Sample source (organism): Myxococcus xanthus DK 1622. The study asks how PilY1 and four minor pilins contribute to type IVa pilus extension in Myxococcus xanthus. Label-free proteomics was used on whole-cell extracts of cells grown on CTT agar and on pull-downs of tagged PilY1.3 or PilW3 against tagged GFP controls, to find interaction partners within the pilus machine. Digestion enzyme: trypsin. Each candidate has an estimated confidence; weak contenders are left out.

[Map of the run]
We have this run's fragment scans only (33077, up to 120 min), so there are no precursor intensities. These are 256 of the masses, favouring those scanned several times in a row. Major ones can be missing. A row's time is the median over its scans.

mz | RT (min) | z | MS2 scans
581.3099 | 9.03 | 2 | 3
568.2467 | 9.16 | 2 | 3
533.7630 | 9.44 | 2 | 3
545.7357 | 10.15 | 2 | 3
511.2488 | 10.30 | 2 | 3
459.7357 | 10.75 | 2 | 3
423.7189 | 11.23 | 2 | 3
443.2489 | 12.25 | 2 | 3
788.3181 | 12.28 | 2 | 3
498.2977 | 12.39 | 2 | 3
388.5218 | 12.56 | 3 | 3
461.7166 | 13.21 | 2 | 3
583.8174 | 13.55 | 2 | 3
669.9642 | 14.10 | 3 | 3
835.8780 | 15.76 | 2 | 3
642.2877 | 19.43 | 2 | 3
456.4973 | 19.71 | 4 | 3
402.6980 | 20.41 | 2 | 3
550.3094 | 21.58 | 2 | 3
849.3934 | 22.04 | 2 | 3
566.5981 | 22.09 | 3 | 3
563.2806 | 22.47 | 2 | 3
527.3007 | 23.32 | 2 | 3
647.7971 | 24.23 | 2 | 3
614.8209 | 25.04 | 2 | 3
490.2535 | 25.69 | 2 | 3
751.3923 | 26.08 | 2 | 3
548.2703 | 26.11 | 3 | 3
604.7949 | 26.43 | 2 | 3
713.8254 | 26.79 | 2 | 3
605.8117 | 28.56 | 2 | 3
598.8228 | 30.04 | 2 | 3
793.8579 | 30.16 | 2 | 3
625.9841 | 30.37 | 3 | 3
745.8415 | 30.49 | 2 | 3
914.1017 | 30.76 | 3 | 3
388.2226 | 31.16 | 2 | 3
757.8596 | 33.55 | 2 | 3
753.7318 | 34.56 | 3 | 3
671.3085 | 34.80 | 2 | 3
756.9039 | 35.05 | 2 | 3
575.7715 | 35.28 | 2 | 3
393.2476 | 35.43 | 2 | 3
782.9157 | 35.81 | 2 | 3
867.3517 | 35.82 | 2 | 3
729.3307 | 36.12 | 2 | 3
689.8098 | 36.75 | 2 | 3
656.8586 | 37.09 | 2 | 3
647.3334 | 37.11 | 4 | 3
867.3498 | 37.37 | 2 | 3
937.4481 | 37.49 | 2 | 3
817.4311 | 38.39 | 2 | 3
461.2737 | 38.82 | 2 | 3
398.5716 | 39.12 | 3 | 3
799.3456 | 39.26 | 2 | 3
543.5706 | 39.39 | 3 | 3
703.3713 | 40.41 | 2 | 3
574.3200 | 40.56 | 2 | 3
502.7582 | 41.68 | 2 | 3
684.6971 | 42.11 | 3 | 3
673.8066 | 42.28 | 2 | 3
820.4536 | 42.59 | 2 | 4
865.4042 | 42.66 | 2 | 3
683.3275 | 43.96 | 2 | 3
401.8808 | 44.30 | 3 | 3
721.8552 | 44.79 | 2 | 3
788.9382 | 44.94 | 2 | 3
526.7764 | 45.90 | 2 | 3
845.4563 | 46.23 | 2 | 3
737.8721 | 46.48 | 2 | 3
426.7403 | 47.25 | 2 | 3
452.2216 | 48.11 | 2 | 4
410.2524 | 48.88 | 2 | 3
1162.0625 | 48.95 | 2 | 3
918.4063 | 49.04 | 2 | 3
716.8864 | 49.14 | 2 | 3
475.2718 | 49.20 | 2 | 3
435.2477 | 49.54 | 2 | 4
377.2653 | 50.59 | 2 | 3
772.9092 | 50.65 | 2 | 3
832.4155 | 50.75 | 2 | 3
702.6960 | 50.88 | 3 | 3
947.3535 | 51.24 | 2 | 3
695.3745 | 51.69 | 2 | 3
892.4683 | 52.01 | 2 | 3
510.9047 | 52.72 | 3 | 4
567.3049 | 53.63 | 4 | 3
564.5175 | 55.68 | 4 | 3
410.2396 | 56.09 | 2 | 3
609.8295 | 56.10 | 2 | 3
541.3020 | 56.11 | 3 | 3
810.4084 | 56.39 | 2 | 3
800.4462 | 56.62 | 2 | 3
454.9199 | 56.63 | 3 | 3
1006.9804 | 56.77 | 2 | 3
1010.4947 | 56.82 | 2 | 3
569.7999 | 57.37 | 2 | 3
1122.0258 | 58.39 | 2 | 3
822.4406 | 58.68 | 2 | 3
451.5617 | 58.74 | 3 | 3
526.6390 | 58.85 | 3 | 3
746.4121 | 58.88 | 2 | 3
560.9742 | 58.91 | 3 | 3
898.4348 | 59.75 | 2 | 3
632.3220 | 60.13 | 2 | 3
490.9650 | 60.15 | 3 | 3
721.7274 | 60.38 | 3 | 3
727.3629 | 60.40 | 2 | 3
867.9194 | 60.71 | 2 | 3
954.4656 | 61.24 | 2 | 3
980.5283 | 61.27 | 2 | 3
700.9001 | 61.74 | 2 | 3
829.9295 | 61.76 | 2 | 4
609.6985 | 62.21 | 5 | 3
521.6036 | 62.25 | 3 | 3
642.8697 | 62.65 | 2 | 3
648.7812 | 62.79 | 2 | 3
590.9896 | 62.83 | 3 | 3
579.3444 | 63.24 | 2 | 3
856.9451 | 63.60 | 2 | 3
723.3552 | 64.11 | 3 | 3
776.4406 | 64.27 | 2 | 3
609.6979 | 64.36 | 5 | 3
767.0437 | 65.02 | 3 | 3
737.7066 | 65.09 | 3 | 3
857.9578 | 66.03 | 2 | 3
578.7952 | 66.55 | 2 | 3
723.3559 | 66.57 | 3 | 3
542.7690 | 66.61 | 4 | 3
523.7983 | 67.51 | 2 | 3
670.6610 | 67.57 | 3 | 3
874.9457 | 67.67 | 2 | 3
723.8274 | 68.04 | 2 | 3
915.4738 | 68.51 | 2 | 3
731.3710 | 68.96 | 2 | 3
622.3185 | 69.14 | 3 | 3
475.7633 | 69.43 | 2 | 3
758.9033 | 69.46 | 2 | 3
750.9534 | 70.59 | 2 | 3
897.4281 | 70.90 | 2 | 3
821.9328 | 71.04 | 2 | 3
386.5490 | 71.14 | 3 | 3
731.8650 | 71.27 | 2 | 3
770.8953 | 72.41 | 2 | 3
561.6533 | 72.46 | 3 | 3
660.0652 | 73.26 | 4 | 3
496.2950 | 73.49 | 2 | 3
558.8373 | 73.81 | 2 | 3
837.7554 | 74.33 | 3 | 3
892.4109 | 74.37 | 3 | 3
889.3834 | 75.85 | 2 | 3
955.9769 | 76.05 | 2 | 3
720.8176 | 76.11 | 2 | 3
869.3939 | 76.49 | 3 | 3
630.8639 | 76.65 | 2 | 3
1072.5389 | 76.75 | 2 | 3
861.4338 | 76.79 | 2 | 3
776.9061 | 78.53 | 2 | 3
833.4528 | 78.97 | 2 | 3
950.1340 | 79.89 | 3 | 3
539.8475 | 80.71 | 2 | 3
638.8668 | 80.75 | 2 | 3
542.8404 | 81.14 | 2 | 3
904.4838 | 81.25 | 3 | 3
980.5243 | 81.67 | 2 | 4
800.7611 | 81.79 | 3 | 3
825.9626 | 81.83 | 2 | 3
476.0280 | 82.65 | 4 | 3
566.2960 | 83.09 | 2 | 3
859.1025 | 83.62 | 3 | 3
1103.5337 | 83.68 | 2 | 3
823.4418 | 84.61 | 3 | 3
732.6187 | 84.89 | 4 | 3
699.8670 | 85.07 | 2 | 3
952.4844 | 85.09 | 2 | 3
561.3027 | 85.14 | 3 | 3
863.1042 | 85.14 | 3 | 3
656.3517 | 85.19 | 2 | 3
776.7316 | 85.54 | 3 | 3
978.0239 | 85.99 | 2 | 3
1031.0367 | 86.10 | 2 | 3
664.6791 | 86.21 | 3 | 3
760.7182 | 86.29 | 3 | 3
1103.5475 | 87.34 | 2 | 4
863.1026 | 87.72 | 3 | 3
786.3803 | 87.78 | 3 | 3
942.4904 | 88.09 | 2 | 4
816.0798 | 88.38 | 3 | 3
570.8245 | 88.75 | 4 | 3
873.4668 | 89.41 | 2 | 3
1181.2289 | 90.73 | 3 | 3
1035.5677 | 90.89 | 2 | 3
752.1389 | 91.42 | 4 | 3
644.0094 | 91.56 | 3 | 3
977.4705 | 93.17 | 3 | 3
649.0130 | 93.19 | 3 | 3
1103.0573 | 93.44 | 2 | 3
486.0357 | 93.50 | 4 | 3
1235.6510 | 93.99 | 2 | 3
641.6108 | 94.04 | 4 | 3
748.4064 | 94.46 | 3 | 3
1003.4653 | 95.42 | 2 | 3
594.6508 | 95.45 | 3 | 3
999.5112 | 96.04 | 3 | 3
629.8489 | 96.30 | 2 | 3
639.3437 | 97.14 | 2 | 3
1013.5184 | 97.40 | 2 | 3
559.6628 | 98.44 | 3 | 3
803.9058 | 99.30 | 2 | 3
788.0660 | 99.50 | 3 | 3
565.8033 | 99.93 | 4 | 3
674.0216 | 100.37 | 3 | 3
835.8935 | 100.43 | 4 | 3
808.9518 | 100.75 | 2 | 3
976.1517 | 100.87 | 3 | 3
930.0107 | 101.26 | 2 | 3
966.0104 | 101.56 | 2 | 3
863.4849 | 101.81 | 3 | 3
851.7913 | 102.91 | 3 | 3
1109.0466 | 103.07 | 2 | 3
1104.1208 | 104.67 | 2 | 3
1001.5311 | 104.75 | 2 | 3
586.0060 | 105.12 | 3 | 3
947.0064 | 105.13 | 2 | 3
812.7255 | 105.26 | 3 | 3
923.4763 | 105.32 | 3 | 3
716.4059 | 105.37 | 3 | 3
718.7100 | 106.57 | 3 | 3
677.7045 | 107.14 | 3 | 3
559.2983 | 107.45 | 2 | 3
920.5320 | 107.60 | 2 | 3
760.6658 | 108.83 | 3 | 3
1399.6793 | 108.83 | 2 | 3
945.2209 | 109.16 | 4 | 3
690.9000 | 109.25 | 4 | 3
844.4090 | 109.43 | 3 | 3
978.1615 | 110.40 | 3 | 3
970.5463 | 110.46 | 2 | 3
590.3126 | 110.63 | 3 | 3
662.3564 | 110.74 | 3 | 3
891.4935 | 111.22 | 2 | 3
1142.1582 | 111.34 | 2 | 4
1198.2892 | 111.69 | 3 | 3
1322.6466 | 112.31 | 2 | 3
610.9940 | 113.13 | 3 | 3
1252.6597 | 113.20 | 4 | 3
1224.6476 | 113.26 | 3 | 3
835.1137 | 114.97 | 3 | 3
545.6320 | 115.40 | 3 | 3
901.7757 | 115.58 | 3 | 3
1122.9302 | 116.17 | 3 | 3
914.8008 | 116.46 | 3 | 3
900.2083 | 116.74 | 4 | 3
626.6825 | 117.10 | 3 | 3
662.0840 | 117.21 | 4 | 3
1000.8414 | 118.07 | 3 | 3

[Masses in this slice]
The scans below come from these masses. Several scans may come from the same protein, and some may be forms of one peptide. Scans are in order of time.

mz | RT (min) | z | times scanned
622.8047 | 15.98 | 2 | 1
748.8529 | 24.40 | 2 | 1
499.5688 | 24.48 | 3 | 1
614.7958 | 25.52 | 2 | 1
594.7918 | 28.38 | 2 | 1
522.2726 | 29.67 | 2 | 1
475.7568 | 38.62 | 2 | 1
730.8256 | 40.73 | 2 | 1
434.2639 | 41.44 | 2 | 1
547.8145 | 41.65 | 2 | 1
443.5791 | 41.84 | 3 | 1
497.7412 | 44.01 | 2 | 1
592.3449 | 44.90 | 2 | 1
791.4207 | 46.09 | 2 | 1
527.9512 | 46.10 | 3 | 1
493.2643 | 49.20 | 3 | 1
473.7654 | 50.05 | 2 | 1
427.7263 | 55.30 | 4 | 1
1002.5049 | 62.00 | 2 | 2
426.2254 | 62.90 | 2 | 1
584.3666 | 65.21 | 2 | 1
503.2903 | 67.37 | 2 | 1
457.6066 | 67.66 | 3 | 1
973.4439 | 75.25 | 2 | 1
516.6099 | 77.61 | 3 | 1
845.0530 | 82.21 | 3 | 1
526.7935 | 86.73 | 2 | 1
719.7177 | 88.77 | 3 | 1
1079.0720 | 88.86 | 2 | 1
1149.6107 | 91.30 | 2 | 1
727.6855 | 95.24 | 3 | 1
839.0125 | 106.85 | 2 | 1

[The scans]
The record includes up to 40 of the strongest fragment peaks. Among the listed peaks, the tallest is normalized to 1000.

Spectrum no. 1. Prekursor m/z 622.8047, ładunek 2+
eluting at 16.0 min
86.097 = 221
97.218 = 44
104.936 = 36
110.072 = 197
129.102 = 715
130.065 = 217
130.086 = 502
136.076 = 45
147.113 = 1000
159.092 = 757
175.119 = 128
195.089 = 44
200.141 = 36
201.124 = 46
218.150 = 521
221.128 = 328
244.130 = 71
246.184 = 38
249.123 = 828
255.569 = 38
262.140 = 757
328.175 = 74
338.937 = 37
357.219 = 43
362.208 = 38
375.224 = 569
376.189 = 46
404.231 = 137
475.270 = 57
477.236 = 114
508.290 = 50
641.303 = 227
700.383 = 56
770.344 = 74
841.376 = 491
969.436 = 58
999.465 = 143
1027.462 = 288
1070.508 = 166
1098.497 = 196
Fragment annotation: 147.113: y1 +K, 218.150: y2 +A, 404.231: y3 +W, 475.270: y4 +A, 328.175: b3 +GNR, 641.303: b6 +PTD, 770.344: b7 +E, 841.376: b8 +A, 1027.462: b9 +W, 1098.497: b10 +A, 129.102: y1-H2O, 130.086: y1-NH3, 200.141: y2-H2O, 201.124: y2-NH3, 999.465: a9, 1070.508: a10, 159.092: W immonium
Interpretation: GNRPTDEAWAK
Match confidence: very strong
Source protein: Monooxygenase, flavin-binding family (MXAN_2872, Q1D8E0)

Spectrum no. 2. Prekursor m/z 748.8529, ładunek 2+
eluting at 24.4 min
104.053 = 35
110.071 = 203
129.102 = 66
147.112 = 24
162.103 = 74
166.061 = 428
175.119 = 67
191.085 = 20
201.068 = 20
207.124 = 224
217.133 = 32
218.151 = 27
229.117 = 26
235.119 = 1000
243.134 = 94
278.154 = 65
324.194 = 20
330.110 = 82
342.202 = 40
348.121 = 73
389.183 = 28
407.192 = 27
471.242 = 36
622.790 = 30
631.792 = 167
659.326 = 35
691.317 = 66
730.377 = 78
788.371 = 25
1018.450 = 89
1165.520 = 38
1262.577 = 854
Fragment annotation: 175.119: y1 +R, 659.326: y5, 788.371: y6 +E, 1018.450: y8 +TE, 1165.520: y9 +F, 1262.577: y10 +P, 631.792: y10^2+, 235.119: b2 +PH, 622.790: y10-H2O^2+, 691.317: b6-H2O, 207.124: a2, 110.071: H immonium
Interpretation: PHPFTEEHEAFR
Match confidence: very strong
Source protein: Acyl-CoA dehydrogenase (MXAN_2969, Q1D845)

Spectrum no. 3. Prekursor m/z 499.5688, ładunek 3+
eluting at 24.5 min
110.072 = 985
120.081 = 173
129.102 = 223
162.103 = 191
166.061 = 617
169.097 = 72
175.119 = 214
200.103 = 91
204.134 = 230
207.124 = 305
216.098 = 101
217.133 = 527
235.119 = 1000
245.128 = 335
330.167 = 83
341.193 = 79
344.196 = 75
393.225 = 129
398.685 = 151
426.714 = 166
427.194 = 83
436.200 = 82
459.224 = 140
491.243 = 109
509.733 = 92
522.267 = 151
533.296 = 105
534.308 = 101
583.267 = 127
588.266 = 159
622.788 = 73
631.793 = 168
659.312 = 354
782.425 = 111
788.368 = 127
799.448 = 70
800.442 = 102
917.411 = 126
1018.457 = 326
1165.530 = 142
The same neutral mass as scan 2, in a different charge state and at about the same time. The peaks in common include that scan's b2, y1, y6, y8, y9 and y10^2+.
Fragment annotation: 175.119: y1 +R, 393.225: y3 +AF, 522.267: y4 +E, 330.167: y5^2+ +H, 788.368: y6 +E, 917.411: y7 +E, 1018.457: y8 +T, 509.733: y8^2+, 1165.530: y9 +F, 583.267: y9^2+, 631.793: y10^2+ +P, 235.119: b2 +PH, 622.788: y10-H2O^2+, 207.124: a2, 217.133: internal PF-CO, 245.128: internal PF, 110.072: H immonium, 120.081: F immonium
Interpretation: PHPFTEEHEAFR
Match confidence: very strong
Source protein: Acyl-CoA dehydrogenase (MXAN_2969, Q1D845)

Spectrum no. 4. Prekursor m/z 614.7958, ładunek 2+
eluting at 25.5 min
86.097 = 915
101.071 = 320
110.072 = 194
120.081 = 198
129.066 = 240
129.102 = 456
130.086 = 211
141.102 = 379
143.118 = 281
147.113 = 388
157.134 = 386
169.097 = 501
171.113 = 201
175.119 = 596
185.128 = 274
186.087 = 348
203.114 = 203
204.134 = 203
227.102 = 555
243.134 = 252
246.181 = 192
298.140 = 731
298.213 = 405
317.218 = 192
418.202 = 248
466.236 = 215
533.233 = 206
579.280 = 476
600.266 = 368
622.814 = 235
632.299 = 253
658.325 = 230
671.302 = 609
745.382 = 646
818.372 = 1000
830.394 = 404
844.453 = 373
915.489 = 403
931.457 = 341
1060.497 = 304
Fragment annotation: 175.119: y1 +R, 600.266: y4 +HC[+57.0215]Q, 671.302: y5 +A, 818.372: y6 +F, 931.457: y7 +I, 466.236: y7^2+, 1060.497: y8 +E, 579.280: y9^2+ +P, 169.097: b2 +AP, 298.140: b3 +E, 141.102: a2, 227.102: internal PE, 243.134: internal EI, 86.097: L/I immonium, 101.071: Q immonium, 110.072: H immonium, 120.081: F immonium
Interpretation: APEIFAHC[+57.0215]QR
Match confidence: very strong
Source protein: Monooxygenase, flavin-binding family (MXAN_2872, Q1D8E0)
Likely interfering peptide: GAGQAVLVDQDR, 2+, precursor 614.82. Ions: 129.066: b2, 186.087: b3, 418.202: y3, 533.233: y4, 632.299: y5, 745.382: y6, 844.453: y7, 915.489: y8

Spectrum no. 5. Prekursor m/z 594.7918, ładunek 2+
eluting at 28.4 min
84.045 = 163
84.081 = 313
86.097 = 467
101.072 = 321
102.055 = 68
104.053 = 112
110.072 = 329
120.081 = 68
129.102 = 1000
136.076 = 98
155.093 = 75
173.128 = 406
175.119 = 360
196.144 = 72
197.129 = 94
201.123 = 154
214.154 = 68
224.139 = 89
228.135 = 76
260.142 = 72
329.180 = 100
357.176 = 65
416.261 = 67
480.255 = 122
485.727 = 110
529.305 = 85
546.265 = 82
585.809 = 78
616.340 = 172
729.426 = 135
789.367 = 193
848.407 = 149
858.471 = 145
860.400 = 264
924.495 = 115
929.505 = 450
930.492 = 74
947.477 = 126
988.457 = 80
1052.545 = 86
Fragment annotation: 175.119: y1 +R, 546.265: y4 +QQD, 789.367: y6 +GW, 860.400: y7 +A, 988.457: y8 +Q, 201.123: b2 +SL, 329.180: b3 +Q, 485.727: y8-H2O^2+, 173.128: a2, 84.045: Q-NH3 immonium, 86.097: L/I immonium, 101.072: Q immonium
Interpretation: SLQAGWQQDR
Match confidence: very strong
Source protein: Monooxygenase, flavin-binding family (MXAN_2872, Q1D8E0)
Likely interfering peptide: MKAEIAEGAIR, 2+, precursor 594.82. Ions: 260.142: b2, 416.261: y4, 616.340: y6, 729.426: y7, 858.471: y8, 929.505: y9

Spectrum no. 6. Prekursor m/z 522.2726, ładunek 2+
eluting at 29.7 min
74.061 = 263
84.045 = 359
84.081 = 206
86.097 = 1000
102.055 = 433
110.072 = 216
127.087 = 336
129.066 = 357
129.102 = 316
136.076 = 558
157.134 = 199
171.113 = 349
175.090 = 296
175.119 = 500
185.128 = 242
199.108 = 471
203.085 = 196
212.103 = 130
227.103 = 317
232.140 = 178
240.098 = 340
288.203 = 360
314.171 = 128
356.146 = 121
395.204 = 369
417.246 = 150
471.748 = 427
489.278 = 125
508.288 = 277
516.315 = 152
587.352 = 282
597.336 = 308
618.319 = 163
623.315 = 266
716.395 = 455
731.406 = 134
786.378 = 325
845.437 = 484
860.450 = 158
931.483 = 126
Fragment annotation: 175.119: y1 +R, 288.203: y2 +L, 417.246: y3 +E, 516.315: y4 +V, 587.352: y5 +A, 716.395: y6 +E, 845.437: y7 +E, 471.748: y8^2+ +P, 199.108: b2 +TP, 74.061: a1, 171.113: a2, 227.103: internal PE, 356.146: internal PEE, 84.045: E-H2O immonium, 86.097: L/I immonium, 102.055: E immonium
Interpretation: TPEEAVELR
Match confidence: very strong
Source protein: Monooxygenase, flavin-binding family (MXAN_2872, Q1D8E0)
Likely interfering peptide: IAELEAATAR, 2+, precursor 522.79. Ions: 185.128: b2, 314.171: b3, 489.278: y5, 618.319: y6, 731.406: y7, 860.450: y8, 931.483: y9

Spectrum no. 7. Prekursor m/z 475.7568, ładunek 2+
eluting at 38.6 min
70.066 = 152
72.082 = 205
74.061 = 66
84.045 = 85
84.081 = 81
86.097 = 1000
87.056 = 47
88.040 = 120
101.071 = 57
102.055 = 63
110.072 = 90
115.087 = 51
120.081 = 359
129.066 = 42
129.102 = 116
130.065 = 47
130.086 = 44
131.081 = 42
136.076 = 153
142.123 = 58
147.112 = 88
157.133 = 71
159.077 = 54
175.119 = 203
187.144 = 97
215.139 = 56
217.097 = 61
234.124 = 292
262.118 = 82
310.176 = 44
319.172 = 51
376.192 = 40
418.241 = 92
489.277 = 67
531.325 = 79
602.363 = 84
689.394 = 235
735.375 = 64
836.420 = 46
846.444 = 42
Fragment annotation: 175.119: y1 +R, 319.172: y3 +SG, 418.241: y4 +V, 531.325: y5 +I, 602.363: y6 +A, 689.394: y7 +S, 262.118: b2 +NF, 87.056: a1, 234.124: a2, 131.081: internal SA-CO, 159.077: internal SA, 72.082: V immonium, 86.097: L/I immonium, 120.081: F immonium
Interpretation: NFSAIVSGR
Match confidence: very strong
Source protein: Monooxygenase, flavin-binding family (MXAN_2872, Q1D8E0)

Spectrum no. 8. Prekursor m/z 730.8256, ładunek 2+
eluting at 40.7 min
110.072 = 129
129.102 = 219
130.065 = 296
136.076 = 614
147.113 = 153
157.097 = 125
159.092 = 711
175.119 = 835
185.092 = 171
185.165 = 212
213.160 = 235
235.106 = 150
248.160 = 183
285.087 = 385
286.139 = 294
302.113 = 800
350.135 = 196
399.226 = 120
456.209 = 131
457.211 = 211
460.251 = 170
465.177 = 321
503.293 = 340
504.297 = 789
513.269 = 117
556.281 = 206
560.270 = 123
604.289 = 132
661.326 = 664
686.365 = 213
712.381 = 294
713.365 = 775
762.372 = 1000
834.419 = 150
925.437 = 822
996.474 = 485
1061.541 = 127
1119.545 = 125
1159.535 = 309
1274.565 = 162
Fragment annotation: 175.119: y1 +R, 460.251: y4 +PTS, 661.326: y7 +GGS, 762.372: y8 +T, 925.437: y9 +Y, 996.474: y10 +A, 1159.535: y11 +Y, 1274.565: y12 +D, 302.113: b2 +WD, 465.177: b3 +Y, 157.097: internal SP-CO, 185.092: internal SP, 235.106: internal YA, 286.139: internal SPT, 350.135: internal DYA, 136.076: Y immonium, 159.092: W immonium
Interpretation: WDYAYTGGSPTSR
Match confidence: very strong
Source protein: Monooxygenase, flavin-binding family (MXAN_2872, Q1D8E0)

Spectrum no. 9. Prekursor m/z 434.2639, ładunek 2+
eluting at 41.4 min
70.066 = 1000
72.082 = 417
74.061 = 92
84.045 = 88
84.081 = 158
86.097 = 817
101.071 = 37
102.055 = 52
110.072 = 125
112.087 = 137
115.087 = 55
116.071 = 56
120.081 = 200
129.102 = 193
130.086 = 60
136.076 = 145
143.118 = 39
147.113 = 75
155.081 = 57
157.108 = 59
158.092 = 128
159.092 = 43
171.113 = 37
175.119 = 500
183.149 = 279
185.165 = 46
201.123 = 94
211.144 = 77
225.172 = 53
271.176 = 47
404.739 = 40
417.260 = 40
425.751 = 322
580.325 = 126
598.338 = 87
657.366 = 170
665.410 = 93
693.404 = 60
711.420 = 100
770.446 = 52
Fragment annotation: no ion series assigned
Interpretation: unidentified

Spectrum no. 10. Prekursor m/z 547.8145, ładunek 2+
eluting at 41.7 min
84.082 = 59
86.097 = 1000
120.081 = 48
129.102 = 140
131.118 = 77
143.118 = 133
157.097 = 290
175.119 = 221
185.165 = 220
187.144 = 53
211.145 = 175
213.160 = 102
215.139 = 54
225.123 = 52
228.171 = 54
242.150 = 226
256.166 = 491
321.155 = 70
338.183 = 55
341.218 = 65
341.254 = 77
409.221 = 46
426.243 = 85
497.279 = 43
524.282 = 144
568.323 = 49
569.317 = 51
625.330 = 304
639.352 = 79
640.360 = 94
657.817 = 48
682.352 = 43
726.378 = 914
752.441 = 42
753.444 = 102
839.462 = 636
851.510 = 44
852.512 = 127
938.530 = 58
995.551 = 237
Fragment annotation: 175.119: y1 +R, 338.183: y2 +Y, 524.282: y4 +SV, 625.330: y5 +T, 726.378: y6 +T, 839.462: y7 +I, 938.530: y8 +V, 995.551: y9 +G, 157.097: b2 +VG, 256.166: b3 +V, 321.155: y2-NH3, 640.360: b7-H2O, 129.102: a2, 228.171: a3, 185.165: internal VI-CO, 187.144: internal IT-CO, 213.160: internal VI, 215.139: internal IT, 86.097: L/I immonium
Interpretation: VGVITTSVYR
Match confidence: very strong
Source protein: Lipoprotein (MXAN_3992, Q1D5A1)
Likely interfering peptide: IQVLAAAPPGR, 2+, precursor 546.83. Ions: 242.150: b2, 341.218: b3, 426.243: y4, 568.323: y6, 752.441: y8, 851.510: y9

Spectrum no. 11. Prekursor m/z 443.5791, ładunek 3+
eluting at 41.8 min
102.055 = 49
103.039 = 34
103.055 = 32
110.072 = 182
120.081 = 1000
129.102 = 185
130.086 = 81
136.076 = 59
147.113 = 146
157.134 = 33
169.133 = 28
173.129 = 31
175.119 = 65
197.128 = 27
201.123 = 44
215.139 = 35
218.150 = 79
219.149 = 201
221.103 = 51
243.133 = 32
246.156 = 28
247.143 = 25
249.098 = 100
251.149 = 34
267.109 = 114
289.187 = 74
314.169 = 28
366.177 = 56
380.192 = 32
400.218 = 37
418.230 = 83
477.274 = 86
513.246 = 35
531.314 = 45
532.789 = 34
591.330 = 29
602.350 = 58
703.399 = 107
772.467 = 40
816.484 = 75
Fragment annotation: 147.113: y1 +K, 218.150: y2 +A, 289.187: y3 +A, 418.230: y4 +E, 531.314: y5 +I, 602.350: y6 +A, 703.399: y7 +T, 816.484: y8 +L, 477.274: y9^2+ +H, 591.330: y11^2+ +VE, 247.143: b2 +FV, 513.246: b4 +EH, 129.102: y1-H2O, 130.086: y1-NH3, 201.123: y2-NH3, 400.218: y4-H2O, 532.789: y10-H2O^2+, 219.149: a2, 197.128: internal LT-H2O, 215.139: internal LT, 243.133: internal IE, 249.098: internal EH-H2O, 251.149: internal HL, 267.109: internal EH, 314.169: internal AIE, 366.177: internal VEH, 380.192: internal EHL, 102.055: E immonium, 110.072: H immonium, 120.081: F immonium
Interpretation: FVEHLTAIEAAK
Match confidence: very strong
Source protein: Acyl-CoA dehydrogenase (MXAN_2969, Q1D845)

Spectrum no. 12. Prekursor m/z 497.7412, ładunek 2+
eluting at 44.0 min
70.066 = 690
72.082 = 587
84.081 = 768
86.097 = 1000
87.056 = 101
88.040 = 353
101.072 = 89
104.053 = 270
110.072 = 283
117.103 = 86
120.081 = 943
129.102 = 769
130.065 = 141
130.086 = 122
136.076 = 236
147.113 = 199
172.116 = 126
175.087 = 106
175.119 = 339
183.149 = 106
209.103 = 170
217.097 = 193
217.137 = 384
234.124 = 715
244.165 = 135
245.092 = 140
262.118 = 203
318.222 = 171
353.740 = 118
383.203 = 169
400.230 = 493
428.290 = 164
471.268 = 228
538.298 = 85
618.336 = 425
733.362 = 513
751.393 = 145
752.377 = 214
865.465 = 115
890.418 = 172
Fragment annotation: 175.119: y1 +R, 400.230: y4 +PGA, 471.268: y5 +A, 618.336: y6 +F, 733.362: y7 +D, 262.118: b2 +NF, 383.203: y4-NH3, 245.092: b2-NH3, 87.056: a1, 234.124: a2, 70.066: P immonium, 88.040: D immonium, 120.081: F immonium
Interpretation: NFDFAPGAR
Match confidence: very strong
Source protein: 5'-nucleotidase SurE (surE, Q1D402)

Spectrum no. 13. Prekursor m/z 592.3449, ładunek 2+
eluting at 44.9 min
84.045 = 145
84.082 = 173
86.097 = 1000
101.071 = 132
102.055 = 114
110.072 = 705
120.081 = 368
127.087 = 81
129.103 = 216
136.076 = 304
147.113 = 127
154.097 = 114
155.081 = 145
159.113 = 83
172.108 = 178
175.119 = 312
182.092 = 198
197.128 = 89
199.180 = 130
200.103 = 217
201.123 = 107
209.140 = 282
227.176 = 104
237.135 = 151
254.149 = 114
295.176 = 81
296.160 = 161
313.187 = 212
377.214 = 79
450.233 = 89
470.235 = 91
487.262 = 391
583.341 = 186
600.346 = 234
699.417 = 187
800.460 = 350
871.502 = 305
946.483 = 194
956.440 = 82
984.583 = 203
Fragment annotation: 175.119: y1 +R, 487.262: y5, 600.346: y6 +I, 699.417: y7 +V, 800.460: y8 +T, 871.502: y9 +A, 984.583: y10 +L, 200.103: b2 +QA, 313.187: b3 +L, 470.235: y5-NH3, 182.092: b2-H2O, 295.176: b3-H2O, 296.160: b3-NH3, 101.071: a1, 172.108: a2, 583.341: precursor-H2O^2+, 201.123: internal TV, 84.045: Q-NH3 immonium, 86.097: L/I immonium
Interpretation: QALATVIPSGAR
Match confidence: very strong
Source protein: 5'-nucleotidase (MXAN_5140, Q1D229)

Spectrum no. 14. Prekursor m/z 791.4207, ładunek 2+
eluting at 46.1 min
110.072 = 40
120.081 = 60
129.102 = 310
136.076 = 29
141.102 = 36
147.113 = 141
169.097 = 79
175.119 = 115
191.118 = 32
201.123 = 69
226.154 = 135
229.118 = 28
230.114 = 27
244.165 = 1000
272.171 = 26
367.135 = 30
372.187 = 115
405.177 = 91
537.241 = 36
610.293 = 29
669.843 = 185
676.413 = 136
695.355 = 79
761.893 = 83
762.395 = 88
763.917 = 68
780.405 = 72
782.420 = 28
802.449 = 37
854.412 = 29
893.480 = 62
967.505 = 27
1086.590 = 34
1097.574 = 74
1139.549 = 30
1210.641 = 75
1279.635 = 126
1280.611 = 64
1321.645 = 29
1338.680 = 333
Fragment annotation: 147.113: y1 +K, 244.165: y2 +P, 610.293: y5 +NHD, 780.405: y7 +GI, 893.480: y8 +L, 1097.574: y10 +GF, 372.187: b4, 802.449: b8, 1086.590: b11 +GIN, 1338.680: b13 +HD, 669.843: b13^2+, 129.102: y1-H2O, 226.154: y2-H2O, 762.395: y7-H2O, 1321.645: b13-NH3, 782.420: precursor-H2O^2+, 201.123: internal DL-CO, 229.118: internal DL, 367.135: internal NHD, 110.072: H immonium, 120.081: F immonium
Interpretation: KAGDLGFLGINHDPK
Match confidence: very strong
Source protein: Acyl-CoA dehydrogenase (MXAN_2969, Q1D845)

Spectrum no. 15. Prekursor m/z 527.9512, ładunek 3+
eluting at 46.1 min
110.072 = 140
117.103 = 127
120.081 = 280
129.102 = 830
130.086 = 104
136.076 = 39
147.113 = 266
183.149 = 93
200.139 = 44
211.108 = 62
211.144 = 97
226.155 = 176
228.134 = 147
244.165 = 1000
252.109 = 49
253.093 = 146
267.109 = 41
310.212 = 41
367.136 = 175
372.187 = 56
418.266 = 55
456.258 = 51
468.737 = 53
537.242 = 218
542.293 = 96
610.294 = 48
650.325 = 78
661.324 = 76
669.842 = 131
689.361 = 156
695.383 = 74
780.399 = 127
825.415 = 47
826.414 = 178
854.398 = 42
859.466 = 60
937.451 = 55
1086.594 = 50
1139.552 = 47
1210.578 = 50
Same neutral mass as scan 14, at another charge and at about the same time. Recurring here: that scan's b4, b11, b13^2+, y1, y2, y5 and y7.
Fragment annotation: 147.113: y1 +K, 244.165: y2 +P, 610.294: y5 +NHD, 780.399: y7 +GI, 200.139: b2 +KA, 372.187: b4 +GD, 542.293: b6 +LG, 689.361: b7 +F, 859.466: b9 +LG, 1086.594: b11 +IN, 669.842: b13^2+ +HD, 129.102: y1-H2O, 130.086: y1-NH3, 226.155: y2-H2O, 120.081: b3-H2O^2+, 661.324: b13-NH3^2+, 228.134: internal IN, 252.109: internal NH, 253.093: internal HD, 367.136: internal NHD, 110.072: H immonium
Interpretation: KAGDLGFLGINHDPK
Match confidence: very strong
Source protein: Acyl-CoA dehydrogenase (MXAN_2969, Q1D845)

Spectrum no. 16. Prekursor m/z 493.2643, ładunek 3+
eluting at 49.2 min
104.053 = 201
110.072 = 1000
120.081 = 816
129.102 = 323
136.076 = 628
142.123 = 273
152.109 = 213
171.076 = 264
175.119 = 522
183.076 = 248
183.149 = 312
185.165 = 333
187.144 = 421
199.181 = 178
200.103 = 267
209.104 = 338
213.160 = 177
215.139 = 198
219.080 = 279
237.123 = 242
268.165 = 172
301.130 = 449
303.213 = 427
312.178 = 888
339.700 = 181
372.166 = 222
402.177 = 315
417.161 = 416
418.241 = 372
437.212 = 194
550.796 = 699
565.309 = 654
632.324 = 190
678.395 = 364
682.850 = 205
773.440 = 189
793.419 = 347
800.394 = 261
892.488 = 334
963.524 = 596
Fragment annotation: 303.213: y2 +RK, 152.109: y2^2+, 418.241: y3 +D, 565.309: y4 +F, 678.395: y5 +L, 339.700: y5^2+, 793.419: y6 +D, 892.488: y7 +V, 963.524: y8 +A, 550.796: y9^2+ +H, 632.324: y10^2+ +Y, 682.850: y11^2+ +T, 215.139: b2 +LT, 800.394: b7, 129.102: y1-H2O, 187.144: a2, 209.104: internal HA, 301.130: internal YH, 372.166: internal YHA, 402.177: internal TYH, 110.072: H immonium, 120.081: F immonium, 136.076: Y immonium
Interpretation: LTYHAVDLFDRK
Match confidence: very strong
Source protein: Acyl-CoA dehydrogenase (MXAN_2969, Q1D845)

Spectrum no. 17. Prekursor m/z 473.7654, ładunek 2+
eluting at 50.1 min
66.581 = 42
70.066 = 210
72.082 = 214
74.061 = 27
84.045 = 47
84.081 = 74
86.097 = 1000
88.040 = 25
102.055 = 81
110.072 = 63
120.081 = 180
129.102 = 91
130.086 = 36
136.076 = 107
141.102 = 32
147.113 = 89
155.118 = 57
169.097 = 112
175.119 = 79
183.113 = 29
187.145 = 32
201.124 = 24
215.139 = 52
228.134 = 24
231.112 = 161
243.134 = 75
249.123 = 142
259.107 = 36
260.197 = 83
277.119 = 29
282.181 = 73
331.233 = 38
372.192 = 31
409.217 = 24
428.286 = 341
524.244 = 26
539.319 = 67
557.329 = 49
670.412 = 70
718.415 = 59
Fragment annotation: 147.113: y1 +K, 260.197: y2 +L, 331.233: y3 +A, 428.286: y4 +P, 557.329: y5 +E, 670.412: y6 +L, 277.119: b2 +EF, 129.102: y1-H2O, 130.086: y1-NH3, 539.319: y5-H2O, 259.107: b2-H2O, 372.192: b3-H2O, 102.055: a1, 249.123: a2, 141.102: internal PA-CO, 169.097: internal PA, 215.139: internal LE-CO, 243.134: internal LE, 282.181: internal PAL, 70.066: P immonium, 84.045: E-H2O immonium, 84.081: K-NH3 immonium, 86.097: L/I immonium, 120.081: F immonium
Interpretation: EFLEPALK
Match confidence: very strong
Source protein: Acyl-CoA dehydrogenase (MXAN_2969, Q1D845)

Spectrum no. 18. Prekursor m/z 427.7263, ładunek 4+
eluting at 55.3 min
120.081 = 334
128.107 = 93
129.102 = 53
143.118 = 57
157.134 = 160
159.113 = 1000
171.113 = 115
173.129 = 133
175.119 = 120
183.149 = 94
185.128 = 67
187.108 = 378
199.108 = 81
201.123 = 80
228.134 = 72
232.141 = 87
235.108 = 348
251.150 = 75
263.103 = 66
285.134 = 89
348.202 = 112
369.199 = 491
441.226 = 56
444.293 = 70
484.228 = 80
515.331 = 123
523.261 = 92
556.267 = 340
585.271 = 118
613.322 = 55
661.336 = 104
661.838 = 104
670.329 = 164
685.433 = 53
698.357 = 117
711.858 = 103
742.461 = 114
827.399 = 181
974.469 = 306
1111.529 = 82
Fragment annotation: 175.119: y1 +R, 232.141: y2 +G, 369.199: y3 +H, 484.228: y4 +D, 585.271: y5 +T, 698.357: y6 +L, 827.399: y7 +E, 974.469: y8 +F, 1111.529: y9 +H, 556.267: y9^2+, 661.336: y11^2+ +PL, 441.226: y11^3+, 711.858: y12^2+ +T, 187.108: b2 +VS, 159.113: a2, 171.113: internal TP-CO, 173.129: internal VT-CO, 199.108: internal TP, 201.123: internal VT, 251.150: internal LH, 285.134: internal HF, 348.202: internal PLH, 120.081: F immonium, 661.838: y11^2+ isotope
Interpretation: VSVTPLHFELTDHGR
Match confidence: very strong
Source protein: 5'-nucleotidase SurE (surE, Q1D402)

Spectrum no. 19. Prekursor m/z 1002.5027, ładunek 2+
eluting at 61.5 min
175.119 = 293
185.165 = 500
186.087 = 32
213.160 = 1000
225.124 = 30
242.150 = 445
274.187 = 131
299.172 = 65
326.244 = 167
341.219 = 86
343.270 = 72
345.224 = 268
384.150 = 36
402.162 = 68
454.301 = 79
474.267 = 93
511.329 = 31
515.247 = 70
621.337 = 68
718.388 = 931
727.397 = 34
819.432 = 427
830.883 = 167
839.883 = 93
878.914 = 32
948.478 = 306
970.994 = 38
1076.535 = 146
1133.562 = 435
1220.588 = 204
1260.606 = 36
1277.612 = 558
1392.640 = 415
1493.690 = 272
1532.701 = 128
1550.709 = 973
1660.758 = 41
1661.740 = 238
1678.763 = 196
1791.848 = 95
Fragment annotation: 175.119: y1 +R, 274.187: y2 +V, 345.224: y3 +A, 474.267: y4 +E, 621.337: y5 +F, 718.388: y6 +P, 819.432: y7 +T, 948.478: y8 +E, 1076.535: y9 +Q, 1133.562: y10 +G, 1220.588: y11 +S, 1277.612: y12 +G, 1392.640: y13 +D, 1493.690: y14 +T, 1550.709: y15 +G, 1678.763: y16 +Q, 839.883: y16^2+, 1791.848: y17 +I, 213.160: b2 +LV, 326.244: b3 +I, 454.301: b4 +Q, 511.329: b5 +G, 727.397: b7 +TD, 1532.701: y15-H2O, 1660.758: y16-H2O, 1661.740: y16-NH3, 830.883: y16-H2O^2+, 185.165: a2, 186.087: internal QG, 242.150: internal IQ, 299.172: internal IQG, 341.219: internal VIQ, 402.162: internal QGTD
Interpretation: LVIQGTDGSGQETPFEAVR
Match confidence: very strong
Source protein: Lipoprotein (MXAN_3992, Q1D5A1)

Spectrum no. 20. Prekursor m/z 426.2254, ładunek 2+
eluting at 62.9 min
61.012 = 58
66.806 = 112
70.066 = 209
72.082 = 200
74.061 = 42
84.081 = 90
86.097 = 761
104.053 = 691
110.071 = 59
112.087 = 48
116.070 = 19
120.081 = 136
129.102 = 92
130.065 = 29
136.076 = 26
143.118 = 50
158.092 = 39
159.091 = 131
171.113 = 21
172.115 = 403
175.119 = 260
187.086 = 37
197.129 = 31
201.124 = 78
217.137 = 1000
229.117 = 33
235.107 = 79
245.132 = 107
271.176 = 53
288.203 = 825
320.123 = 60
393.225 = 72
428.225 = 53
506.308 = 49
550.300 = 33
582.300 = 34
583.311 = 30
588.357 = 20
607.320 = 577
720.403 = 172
Fragment annotation: 175.119: y1 +R, 288.203: y2 +I, 550.300: y4 +FD, 607.320: y5 +G, 720.403: y6 +L, 245.132: b2 +ML, 158.092: y1-NH3, 271.176: y2-NH3, 217.137: a2, 143.118: internal LG-CO, 171.113: internal LG, 201.124: internal DI-CO, 229.117: internal DI, 320.123: internal GFD, 86.097: L/I immonium, 104.053: M immonium, 112.087: R-NH3 immonium, 120.081: F immonium
Interpretation: MLGFDIR
Match confidence: very strong
Source protein: Monooxygenase, flavin-binding family (MXAN_2872, Q1D8E0)

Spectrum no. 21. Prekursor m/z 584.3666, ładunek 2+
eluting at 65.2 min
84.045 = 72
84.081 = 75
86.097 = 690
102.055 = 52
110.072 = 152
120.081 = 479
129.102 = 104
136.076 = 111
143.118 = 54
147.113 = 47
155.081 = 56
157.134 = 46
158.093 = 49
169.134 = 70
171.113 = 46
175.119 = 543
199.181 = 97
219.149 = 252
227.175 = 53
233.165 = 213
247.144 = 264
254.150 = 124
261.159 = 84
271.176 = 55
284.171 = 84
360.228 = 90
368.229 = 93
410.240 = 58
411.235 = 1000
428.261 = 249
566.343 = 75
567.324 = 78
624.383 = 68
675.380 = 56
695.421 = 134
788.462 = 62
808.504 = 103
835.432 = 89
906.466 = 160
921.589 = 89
Fragment annotation: 147.113: y1 +K, 284.171: y2 +H, 624.383: y6, 695.421: y7 +A, 808.504: y8 +I, 921.589: y9 +I, 247.144: b2 +FV, 360.228: b3 +I, 129.102: y1-H2O, 219.149: a2, 84.081: K-NH3 immonium, 86.097: L/I immonium, 110.072: H immonium, 120.081: F immonium
Interpretation: FVIIAGGILHK
Match confidence: very strong
Source protein: Monooxygenase, flavin-binding family (MXAN_2872, Q1D8E0)

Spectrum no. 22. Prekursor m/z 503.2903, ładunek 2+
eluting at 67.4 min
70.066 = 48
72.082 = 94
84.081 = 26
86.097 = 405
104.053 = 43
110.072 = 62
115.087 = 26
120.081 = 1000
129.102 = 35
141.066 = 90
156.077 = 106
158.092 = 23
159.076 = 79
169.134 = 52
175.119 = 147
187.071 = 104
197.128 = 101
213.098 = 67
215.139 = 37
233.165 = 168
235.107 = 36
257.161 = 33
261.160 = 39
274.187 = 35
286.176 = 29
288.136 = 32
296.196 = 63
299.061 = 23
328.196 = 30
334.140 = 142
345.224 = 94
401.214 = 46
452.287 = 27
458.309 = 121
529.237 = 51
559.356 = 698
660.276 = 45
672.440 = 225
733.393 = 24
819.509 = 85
Fragment annotation: 175.119: y1 +R, 274.187: y2 +V, 345.224: y3 +A, 458.309: y4 +L, 559.356: y5 +T, 672.440: y6 +I, 819.509: y7 +F, 187.071: b2 +AD, 334.140: b3 +F, 158.092: y1-NH3, 257.161: y2-NH3, 328.196: y3-NH3, 159.076: a2, 197.128: internal IT-H2O, 215.139: internal IT, 233.165: internal FI-CO, 261.160: internal FI, 286.176: internal TLA, 72.082: V immonium, 86.097: L/I immonium, 120.081: F immonium
Interpretation: ADFITLAVR
Match confidence: very strong
Source protein: Acyl-CoA dehydrogenase (MXAN_2969, Q1D845)

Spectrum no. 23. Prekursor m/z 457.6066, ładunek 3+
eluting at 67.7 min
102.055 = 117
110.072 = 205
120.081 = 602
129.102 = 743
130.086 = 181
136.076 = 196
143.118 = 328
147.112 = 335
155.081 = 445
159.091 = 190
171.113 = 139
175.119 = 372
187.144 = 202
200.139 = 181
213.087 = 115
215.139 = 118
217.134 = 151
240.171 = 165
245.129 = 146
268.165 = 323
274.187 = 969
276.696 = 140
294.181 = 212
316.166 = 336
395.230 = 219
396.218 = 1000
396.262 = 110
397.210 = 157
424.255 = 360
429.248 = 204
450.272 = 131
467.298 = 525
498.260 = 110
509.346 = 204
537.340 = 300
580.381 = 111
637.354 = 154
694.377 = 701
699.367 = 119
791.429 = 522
Fragment annotation: 147.112: y1 +K, 294.181: y2 +F, 395.230: y3 +T, 637.354: y5 +IE, 694.377: y6 +G, 791.429: y7 +P, 396.218: y7^2+, 200.139: b2 +AK, 467.298: b5 +LPG, 580.381: b6 +I, 129.102: y1-H2O, 130.086: y1-NH3, 450.272: b5-NH3, 143.118: internal GI-CO, 155.081: internal PG, 171.113: internal GI, 268.165: internal LPG, 396.262: internal KLPG, 397.210: internal PGIE, 102.055: E immonium, 120.081: F immonium
Interpretation: AKLPGIPGIETFK
Match confidence: very strong
Source protein: Monooxygenase, flavin-binding family (MXAN_2872, Q1D8E0)

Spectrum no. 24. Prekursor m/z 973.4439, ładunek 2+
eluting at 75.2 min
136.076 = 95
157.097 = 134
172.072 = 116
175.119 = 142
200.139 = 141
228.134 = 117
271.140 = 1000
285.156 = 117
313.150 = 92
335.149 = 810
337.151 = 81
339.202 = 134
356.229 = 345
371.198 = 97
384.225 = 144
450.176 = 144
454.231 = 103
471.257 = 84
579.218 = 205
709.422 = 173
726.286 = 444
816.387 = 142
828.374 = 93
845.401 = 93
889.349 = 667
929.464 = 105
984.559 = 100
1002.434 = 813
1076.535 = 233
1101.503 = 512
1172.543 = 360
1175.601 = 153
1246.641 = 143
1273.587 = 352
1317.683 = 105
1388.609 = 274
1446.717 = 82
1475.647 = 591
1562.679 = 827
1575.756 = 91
Fragment annotation: 175.119: y1 +R, 335.149: y2 +C[+57.0215], 450.176: y3 +D, 579.218: y4 +E, 726.286: y5 +F, 889.349: y6 +Y, 1002.434: y7 +L, 1101.503: y8 +V, 1172.543: y9 +A, 1273.587: y10 +T, 1388.609: y11 +D, 1475.647: y12 +S, 1562.679: y13 +S, 157.097: b2 +VG, 271.140: b3 +N, 384.225: b4 +L, 471.257: b5 +S, 845.401: b9, 454.231: b5-NH3, 828.374: b9-NH3, 356.229: a4, 172.072: internal GN, 200.139: internal NL-CO, 228.134: internal NL, 285.156: internal GNL, 136.076: Y immonium
Interpretation: VGNLSSDTAVLYFEDC[+57.0215]R
Match confidence: strong
Source protein: Acyl-CoA dehydrogenase (MXAN_2969, Q1D845)

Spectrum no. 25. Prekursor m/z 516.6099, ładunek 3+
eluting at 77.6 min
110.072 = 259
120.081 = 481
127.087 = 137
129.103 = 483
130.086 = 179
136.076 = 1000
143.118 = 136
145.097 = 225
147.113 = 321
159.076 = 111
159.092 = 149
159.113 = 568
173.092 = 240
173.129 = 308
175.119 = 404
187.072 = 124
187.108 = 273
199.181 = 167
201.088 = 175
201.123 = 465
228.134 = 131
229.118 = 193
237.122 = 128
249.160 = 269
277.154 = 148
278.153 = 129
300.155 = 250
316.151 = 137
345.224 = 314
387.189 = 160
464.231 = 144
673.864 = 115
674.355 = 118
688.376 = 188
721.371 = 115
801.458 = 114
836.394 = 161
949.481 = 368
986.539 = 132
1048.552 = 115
Fragment annotation: 147.113: y1 +K, 278.153: y2 +M, 464.231: y3 +W, 721.371: y5 +KE, 836.394: y6 +D, 949.481: y7 +L, 1048.552: y8 +V, 674.355: y11^2+ +VEA, 201.123: b2 +LS, 129.103: y1-H2O, 130.086: y1-NH3, 173.129: a2, 300.155: internal VEA, 316.151: internal SVE, 387.189: internal SVEA, 159.092: W immonium
Interpretation: LSVEAVLDKEWMK
Match confidence: very strong
Source protein: Uncharacterized protein (MXAN_6092, Q1CZE6)

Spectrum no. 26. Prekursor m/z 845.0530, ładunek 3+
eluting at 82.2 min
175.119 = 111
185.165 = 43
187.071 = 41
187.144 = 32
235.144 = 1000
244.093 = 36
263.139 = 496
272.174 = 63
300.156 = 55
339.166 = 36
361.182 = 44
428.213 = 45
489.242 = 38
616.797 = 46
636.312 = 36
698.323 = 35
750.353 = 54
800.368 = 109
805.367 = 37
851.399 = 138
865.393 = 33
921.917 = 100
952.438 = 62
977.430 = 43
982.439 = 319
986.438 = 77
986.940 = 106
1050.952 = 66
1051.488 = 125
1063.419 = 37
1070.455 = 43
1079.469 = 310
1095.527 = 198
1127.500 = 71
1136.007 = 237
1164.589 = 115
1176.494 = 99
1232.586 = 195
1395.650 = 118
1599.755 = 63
Fragment annotation: 175.119: y1 +R, 361.182: y3 +GE, 489.242: y4 +Q, 636.312: y5 +F, 750.353: y6 +N, 851.399: y7 +T, 982.439: y8 +M, 1095.527: y9 +I, 1232.586: y10 +H, 616.797: y10^2+, 1395.650: y11 +Y, 698.323: y11^2+, 1599.755: y13 +GF, 800.368: y13^2+, 921.917: y15^2+ +NE, 986.438: y16^2+ +E, 1050.952: y17^2+ +E, 1079.469: y18^2+ +G, 1136.007: y19^2+ +L, 263.139: b2 +YV, 805.367: b7, 977.430: y16-H2O^2+, 1070.455: y18-H2O^2+, 1127.500: y19-NH3^2+, 235.144: a2, 187.071: internal GE, 244.093: internal EN, 300.156: internal LGE, 986.940: y16^2+ isotope
Interpretation: YVLGEENEGFYHIMTNFQGER
Match confidence: very strong
Source protein: Acyl-CoA dehydrogenase (MXAN_2969, Q1D845)

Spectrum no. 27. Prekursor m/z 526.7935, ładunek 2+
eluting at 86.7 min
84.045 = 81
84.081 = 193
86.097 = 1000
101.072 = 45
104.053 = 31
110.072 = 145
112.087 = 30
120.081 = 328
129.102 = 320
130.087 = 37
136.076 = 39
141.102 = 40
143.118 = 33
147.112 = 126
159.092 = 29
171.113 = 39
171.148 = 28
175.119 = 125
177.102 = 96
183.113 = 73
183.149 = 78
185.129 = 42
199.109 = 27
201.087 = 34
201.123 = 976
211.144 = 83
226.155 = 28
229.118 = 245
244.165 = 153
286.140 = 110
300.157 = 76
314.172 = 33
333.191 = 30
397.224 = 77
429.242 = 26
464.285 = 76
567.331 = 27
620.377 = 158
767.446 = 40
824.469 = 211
Fragment annotation: 147.112: y1 +K, 464.285: y4 +GFL, 620.377: y6 +GV, 767.446: y7 +F, 824.469: y8 +G, 229.118: b2 +DL, 286.140: b3 +G, 129.102: y1-H2O, 130.087: y1-NH3, 201.123: a2, 143.118: internal LG-CO, 171.113: internal LG, 84.081: K-NH3 immonium, 86.097: L/I immonium, 120.081: F immonium
Interpretation: DLGFGVGFLK
Match confidence: very strong
Source protein: 5'-nucleotidase (MXAN_5140, Q1D229)

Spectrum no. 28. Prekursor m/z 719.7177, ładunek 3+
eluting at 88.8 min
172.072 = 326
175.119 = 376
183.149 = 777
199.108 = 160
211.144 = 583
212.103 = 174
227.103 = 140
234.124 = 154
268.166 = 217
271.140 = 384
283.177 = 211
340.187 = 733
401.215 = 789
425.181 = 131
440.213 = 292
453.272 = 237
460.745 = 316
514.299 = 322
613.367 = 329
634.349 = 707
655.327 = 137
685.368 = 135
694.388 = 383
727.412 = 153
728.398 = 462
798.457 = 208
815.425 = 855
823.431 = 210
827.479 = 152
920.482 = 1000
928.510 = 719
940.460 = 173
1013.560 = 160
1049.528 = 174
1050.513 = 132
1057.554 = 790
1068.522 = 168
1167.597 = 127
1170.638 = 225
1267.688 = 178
Fragment annotation: 175.119: y1 +R, 694.388: y6, 823.431: y7 +E, 920.482: y8 +P, 460.745: y8^2+, 1049.528: y9 +E, 1013.560: y19^2+, 685.368: b6, 798.457: b7 +I, 212.103: internal PGG, 440.213: internal PGGVE
Interpretation: MLLNVNIPGGVEPEGYVVTR
Match confidence: strong
Source protein: 5'-nucleotidase SurE (surE, Q1D402)
Likely interfering peptide: GLPLELSDVLPER, 2+, precursor 719.40. Ions: 268.166: b3, 401.215: y3, 514.299: y4, 613.367: y5, 728.398: y6, 815.425: y7, 928.510: y8, 1057.554: y9, 1170.638: y10, 1267.688: y11

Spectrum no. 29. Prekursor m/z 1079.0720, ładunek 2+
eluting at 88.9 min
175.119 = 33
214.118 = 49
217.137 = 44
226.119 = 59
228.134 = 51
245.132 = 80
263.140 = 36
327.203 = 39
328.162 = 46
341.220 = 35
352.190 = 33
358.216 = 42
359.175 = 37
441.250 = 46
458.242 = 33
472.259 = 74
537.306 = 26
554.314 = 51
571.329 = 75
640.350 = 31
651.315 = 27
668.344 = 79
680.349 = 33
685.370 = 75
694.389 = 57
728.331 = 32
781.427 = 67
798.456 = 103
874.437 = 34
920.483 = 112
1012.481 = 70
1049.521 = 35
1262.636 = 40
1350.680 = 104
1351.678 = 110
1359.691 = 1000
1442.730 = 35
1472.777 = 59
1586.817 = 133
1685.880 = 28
Same neutral mass as scan 28, in a different charge state and at about the same time. Recurring here: that scan's b6, b7, y1, y6, y8 and y9.
Fragment annotation: 175.119: y1 +R, 694.389: y6, 920.483: y8 +PE, 1049.521: y9 +E, 1262.636: y12 +GGV, 1359.691: y13 +P, 680.349: y13^2+, 1472.777: y14 +I, 1586.817: y15 +N, 1685.880: y16 +V, 245.132: b2 +ML, 358.216: b3 +L, 472.259: b4 +N, 571.329: b5 +V, 685.370: b6 +N, 798.456: b7 +I, 668.344: b6-NH3, 781.427: b7-NH3, 217.137: a2, 214.118: internal NV, 228.134: internal LN, 263.140: internal YV, 327.203: internal LNV, 328.162: internal NVN, 341.220: internal LLN
Interpretation: MLLNVNIPGGVEPEGYVVTR
Match confidence: very strong
Source protein: 5'-nucleotidase SurE (surE, Q1D402)

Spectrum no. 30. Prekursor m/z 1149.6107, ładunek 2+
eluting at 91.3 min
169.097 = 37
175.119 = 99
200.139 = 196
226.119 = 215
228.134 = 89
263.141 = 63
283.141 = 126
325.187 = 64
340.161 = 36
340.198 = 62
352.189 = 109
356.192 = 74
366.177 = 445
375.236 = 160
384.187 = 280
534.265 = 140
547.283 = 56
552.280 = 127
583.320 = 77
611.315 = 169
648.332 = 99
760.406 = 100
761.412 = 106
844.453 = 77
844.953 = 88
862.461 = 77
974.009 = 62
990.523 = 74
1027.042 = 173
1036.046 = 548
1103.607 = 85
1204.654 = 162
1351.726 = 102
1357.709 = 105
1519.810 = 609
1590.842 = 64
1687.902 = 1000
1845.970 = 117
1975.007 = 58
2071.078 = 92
Fragment annotation: 175.119: y1 +R, 375.236: y3 +TV, 547.283: y5 +GD, 648.332: y6 +T, 761.412: y7 +L, 862.461: y8 +T, 990.523: y9 +Q, 1103.607: y10 +L, 1204.654: y11 +T, 1351.726: y12 +F, 1519.810: y14 +PA, 760.406: y14^2+, 1590.842: y15 +A, 1687.902: y16 +P, 844.453: y16^2+, 1845.970: y18 +GT, 2071.078: y21 +PGA, 1036.046: y21^2+, 228.134: b2 +NL, 325.187: b3 +P, 611.315: b7, 1027.042: y21-H2O^2+, 200.139: a2, 583.320: a7, 169.097: internal PA, 226.119: internal PGA, 283.141: internal PGAG, 384.187: internal PGAGT, 844.953: y16^2+ isotope
Interpretation: NLPGAGTPAPAFTLQTLTGDTVR
Match confidence: very strong
Source protein: Thioredoxin domain-containing protein (MXAN_4816, Q1D2Z6)

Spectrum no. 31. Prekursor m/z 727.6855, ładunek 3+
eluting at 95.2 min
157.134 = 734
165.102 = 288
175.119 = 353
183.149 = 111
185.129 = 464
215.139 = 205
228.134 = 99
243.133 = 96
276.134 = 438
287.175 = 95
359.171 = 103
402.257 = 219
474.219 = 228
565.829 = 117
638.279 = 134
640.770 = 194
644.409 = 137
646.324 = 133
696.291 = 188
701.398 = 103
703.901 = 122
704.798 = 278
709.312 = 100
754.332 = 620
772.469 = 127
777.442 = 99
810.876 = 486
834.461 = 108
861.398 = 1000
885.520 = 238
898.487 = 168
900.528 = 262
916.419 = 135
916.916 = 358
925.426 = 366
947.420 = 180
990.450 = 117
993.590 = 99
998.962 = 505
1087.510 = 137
Fragment annotation: 175.119: y1 +R, 402.257: y3 +AR, 646.324: y5 +ED, 474.219: y7^2+ +WD, 640.770: y10^2+ +SMD, 704.798: y11^2+ +Q, 754.332: y12^2+ +V, 810.876: y13^2+ +L, 861.398: y14^2+ +T, 925.426: y15^2+ +Q, 998.962: y16^2+ +F, 185.129: b2 +AL, 696.291: y11-NH3^2+, 916.419: y15-H2O^2+, 916.916: y15-NH3^2+, 990.450: y16-NH3^2+, 157.134: a2, 215.139: internal TL, 228.134: internal VQ, 276.134: internal FQ
Interpretation: ALFQTLVQSMDWDEDARR
Match confidence: very strong
Source protein: Monooxygenase, flavin-binding family (MXAN_2872, Q1D8E0)

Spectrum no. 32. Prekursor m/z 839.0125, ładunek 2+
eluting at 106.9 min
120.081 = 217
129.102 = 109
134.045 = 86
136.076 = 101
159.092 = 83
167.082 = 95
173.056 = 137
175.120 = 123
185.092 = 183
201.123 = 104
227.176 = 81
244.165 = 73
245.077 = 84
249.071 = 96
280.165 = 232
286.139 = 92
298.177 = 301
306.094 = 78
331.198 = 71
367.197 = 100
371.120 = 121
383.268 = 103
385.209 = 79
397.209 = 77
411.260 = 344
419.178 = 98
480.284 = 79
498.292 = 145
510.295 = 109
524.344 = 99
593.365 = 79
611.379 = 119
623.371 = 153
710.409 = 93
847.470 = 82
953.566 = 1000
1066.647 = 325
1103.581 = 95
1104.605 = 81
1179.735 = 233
Fragment annotation: 244.165: y2 +PK, 331.198: y3 +S, 953.566: y9, 1066.647: y10 +I, 1179.735: y11 +L, 201.123: b2 +IS, 298.177: b3 +P, 385.209: b4 +S, 498.292: b5 +I, 611.379: b6 +L, 129.102: y1-H2O, 280.165: b3-H2O, 367.197: b4-H2O, 480.284: b5-H2O, 593.365: b6-H2O, 167.082: internal SP-H2O, 185.092: internal SP, 227.176: internal IL, 397.209: internal IPDA, 411.260: internal PSIL, 510.295: internal PDALI, 524.344: internal PSILI
Interpretation: ISPSILIPDALIISPK
Match confidence: very strong
Source protein: Uncharacterized protein (MXAN_6092, Q1CZE6)

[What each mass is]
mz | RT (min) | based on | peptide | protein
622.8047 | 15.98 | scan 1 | GNRPTDEAWAK | Monooxygenase, flavin-binding family (Q1D8E0)
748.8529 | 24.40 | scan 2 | PHPFTEEHEAFR | Acyl-CoA dehydrogenase (Q1D845)
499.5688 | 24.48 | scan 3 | PHPFTEEHEAFR | Acyl-CoA dehydrogenase (Q1D845)
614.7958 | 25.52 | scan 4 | APEIFAHC[+57.0215]QR | Monooxygenase, flavin-binding family (Q1D8E0)
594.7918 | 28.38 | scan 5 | SLQAGWQQDR | Monooxygenase, flavin-binding family (Q1D8E0)
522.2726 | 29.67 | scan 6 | TPEEAVELR | Monooxygenase, flavin-binding family (Q1D8E0)
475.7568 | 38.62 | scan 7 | NFSAIVSGR | Monooxygenase, flavin-binding family (Q1D8E0)
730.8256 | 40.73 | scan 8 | WDYAYTGGSPTSR | Monooxygenase, flavin-binding family (Q1D8E0)
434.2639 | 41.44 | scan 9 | unlabelled | -
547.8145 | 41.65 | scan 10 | VGVITTSVYR | Lipoprotein (Q1D5A1)
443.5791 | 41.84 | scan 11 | FVEHLTAIEAAK | Acyl-CoA dehydrogenase (Q1D845)
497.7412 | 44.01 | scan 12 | NFDFAPGAR | surE
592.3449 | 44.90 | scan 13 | QALATVIPSGAR | 5'-nucleotidase (Q1D229)
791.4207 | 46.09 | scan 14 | KAGDLGFLGINHDPK | Acyl-CoA dehydrogenase (Q1D845)
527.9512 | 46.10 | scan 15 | KAGDLGFLGINHDPK | Acyl-CoA dehydrogenase (Q1D845)
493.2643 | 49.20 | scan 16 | LTYHAVDLFDRK | Acyl-CoA dehydrogenase (Q1D845)
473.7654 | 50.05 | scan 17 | EFLEPALK | Acyl-CoA dehydrogenase (Q1D845)
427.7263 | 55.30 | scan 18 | VSVTPLHFELTDHGR | surE
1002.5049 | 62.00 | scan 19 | LVIQGTDGSGQETPFEAVR | Lipoprotein (Q1D5A1)
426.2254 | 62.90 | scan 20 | MLGFDIR | Monooxygenase, flavin-binding family (Q1D8E0)
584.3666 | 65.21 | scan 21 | FVIIAGGILHK | Monooxygenase, flavin-binding family (Q1D8E0)
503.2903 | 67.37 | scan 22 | ADFITLAVR | Acyl-CoA dehydrogenase (Q1D845)
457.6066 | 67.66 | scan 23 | AKLPGIPGIETFK | Monooxygenase, flavin-binding family (Q1D8E0)
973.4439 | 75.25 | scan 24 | VGNLSSDTAVLYFEDC[+57.0215]R | Acyl-CoA dehydrogenase (Q1D845)
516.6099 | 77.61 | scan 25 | LSVEAVLDKEWMK | Uncharacterized protein (Q1CZE6)
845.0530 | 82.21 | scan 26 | YVLGEENEGFYHIMTNFQGER | Acyl-CoA dehydrogenase (Q1D845)
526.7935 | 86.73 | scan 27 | DLGFGVGFLK | 5'-nucleotidase (Q1D229)
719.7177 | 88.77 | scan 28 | MLLNVNIPGGVEPEGYVVTR | surE
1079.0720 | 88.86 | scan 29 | MLLNVNIPGGVEPEGYVVTR | surE
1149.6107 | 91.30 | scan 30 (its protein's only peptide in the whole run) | NLPGAGTPAPAFTLQTLTGDTVR | Thioredoxin domain-containing protein (Q1D2Z6) (rests on one peptide)
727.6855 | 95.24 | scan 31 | ALFQTLVQSMDWDEDARR | Monooxygenase, flavin-binding family (Q1D8E0)
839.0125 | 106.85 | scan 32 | ISPSILIPDALIISPK | Uncharacterized protein (Q1CZE6)

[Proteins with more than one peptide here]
- Scans 1, 4, 5, 6, 7, 8, 20, 21, 23 and 31: 10 peptides of Monooxygenase, flavin-binding family (MXAN_2872, Q1D8E0). These scans cover residues 139-148, 159-176, 191-214, 223-235, 281-301, 304-312, 337-345 and 444-450 of its 604 residues.
- Scans 2, 3, 11, 14, 15, 16, 17, 22, 24 and 26: 8 peptides of Acyl-CoA dehydrogenase (MXAN_2969, Q1D845). These scans cover residues 2-13, 44-58, 110-117, 164-172, 202-218, 223-243, 285-296 and 298-309 of its 379 residues.
- Scans 10 and 19: 2 peptides of Lipoprotein (MXAN_3992, Q1D5A1). These scans cover residues 111-120 and 170-188 of its 426 residues.
- Scans 12, 18, 28 and 29: 3 peptides of 5'-nucleotidase SurE (surE, Q1D402). These scans cover residues 135-143, 161-180 and 228-242 of its 262 residues.
- Scans 13 and 27: 2 peptides of 5'-nucleotidase (MXAN_5140, Q1D229). These scans cover residues 47-56 and 184-195 of its 312 residues.
- Scans 25 and 32: 2 peptides of Uncharacterized protein (MXAN_6092, Q1CZE6). These scans cover residues 110-122 and 144-159 of its 277 residues.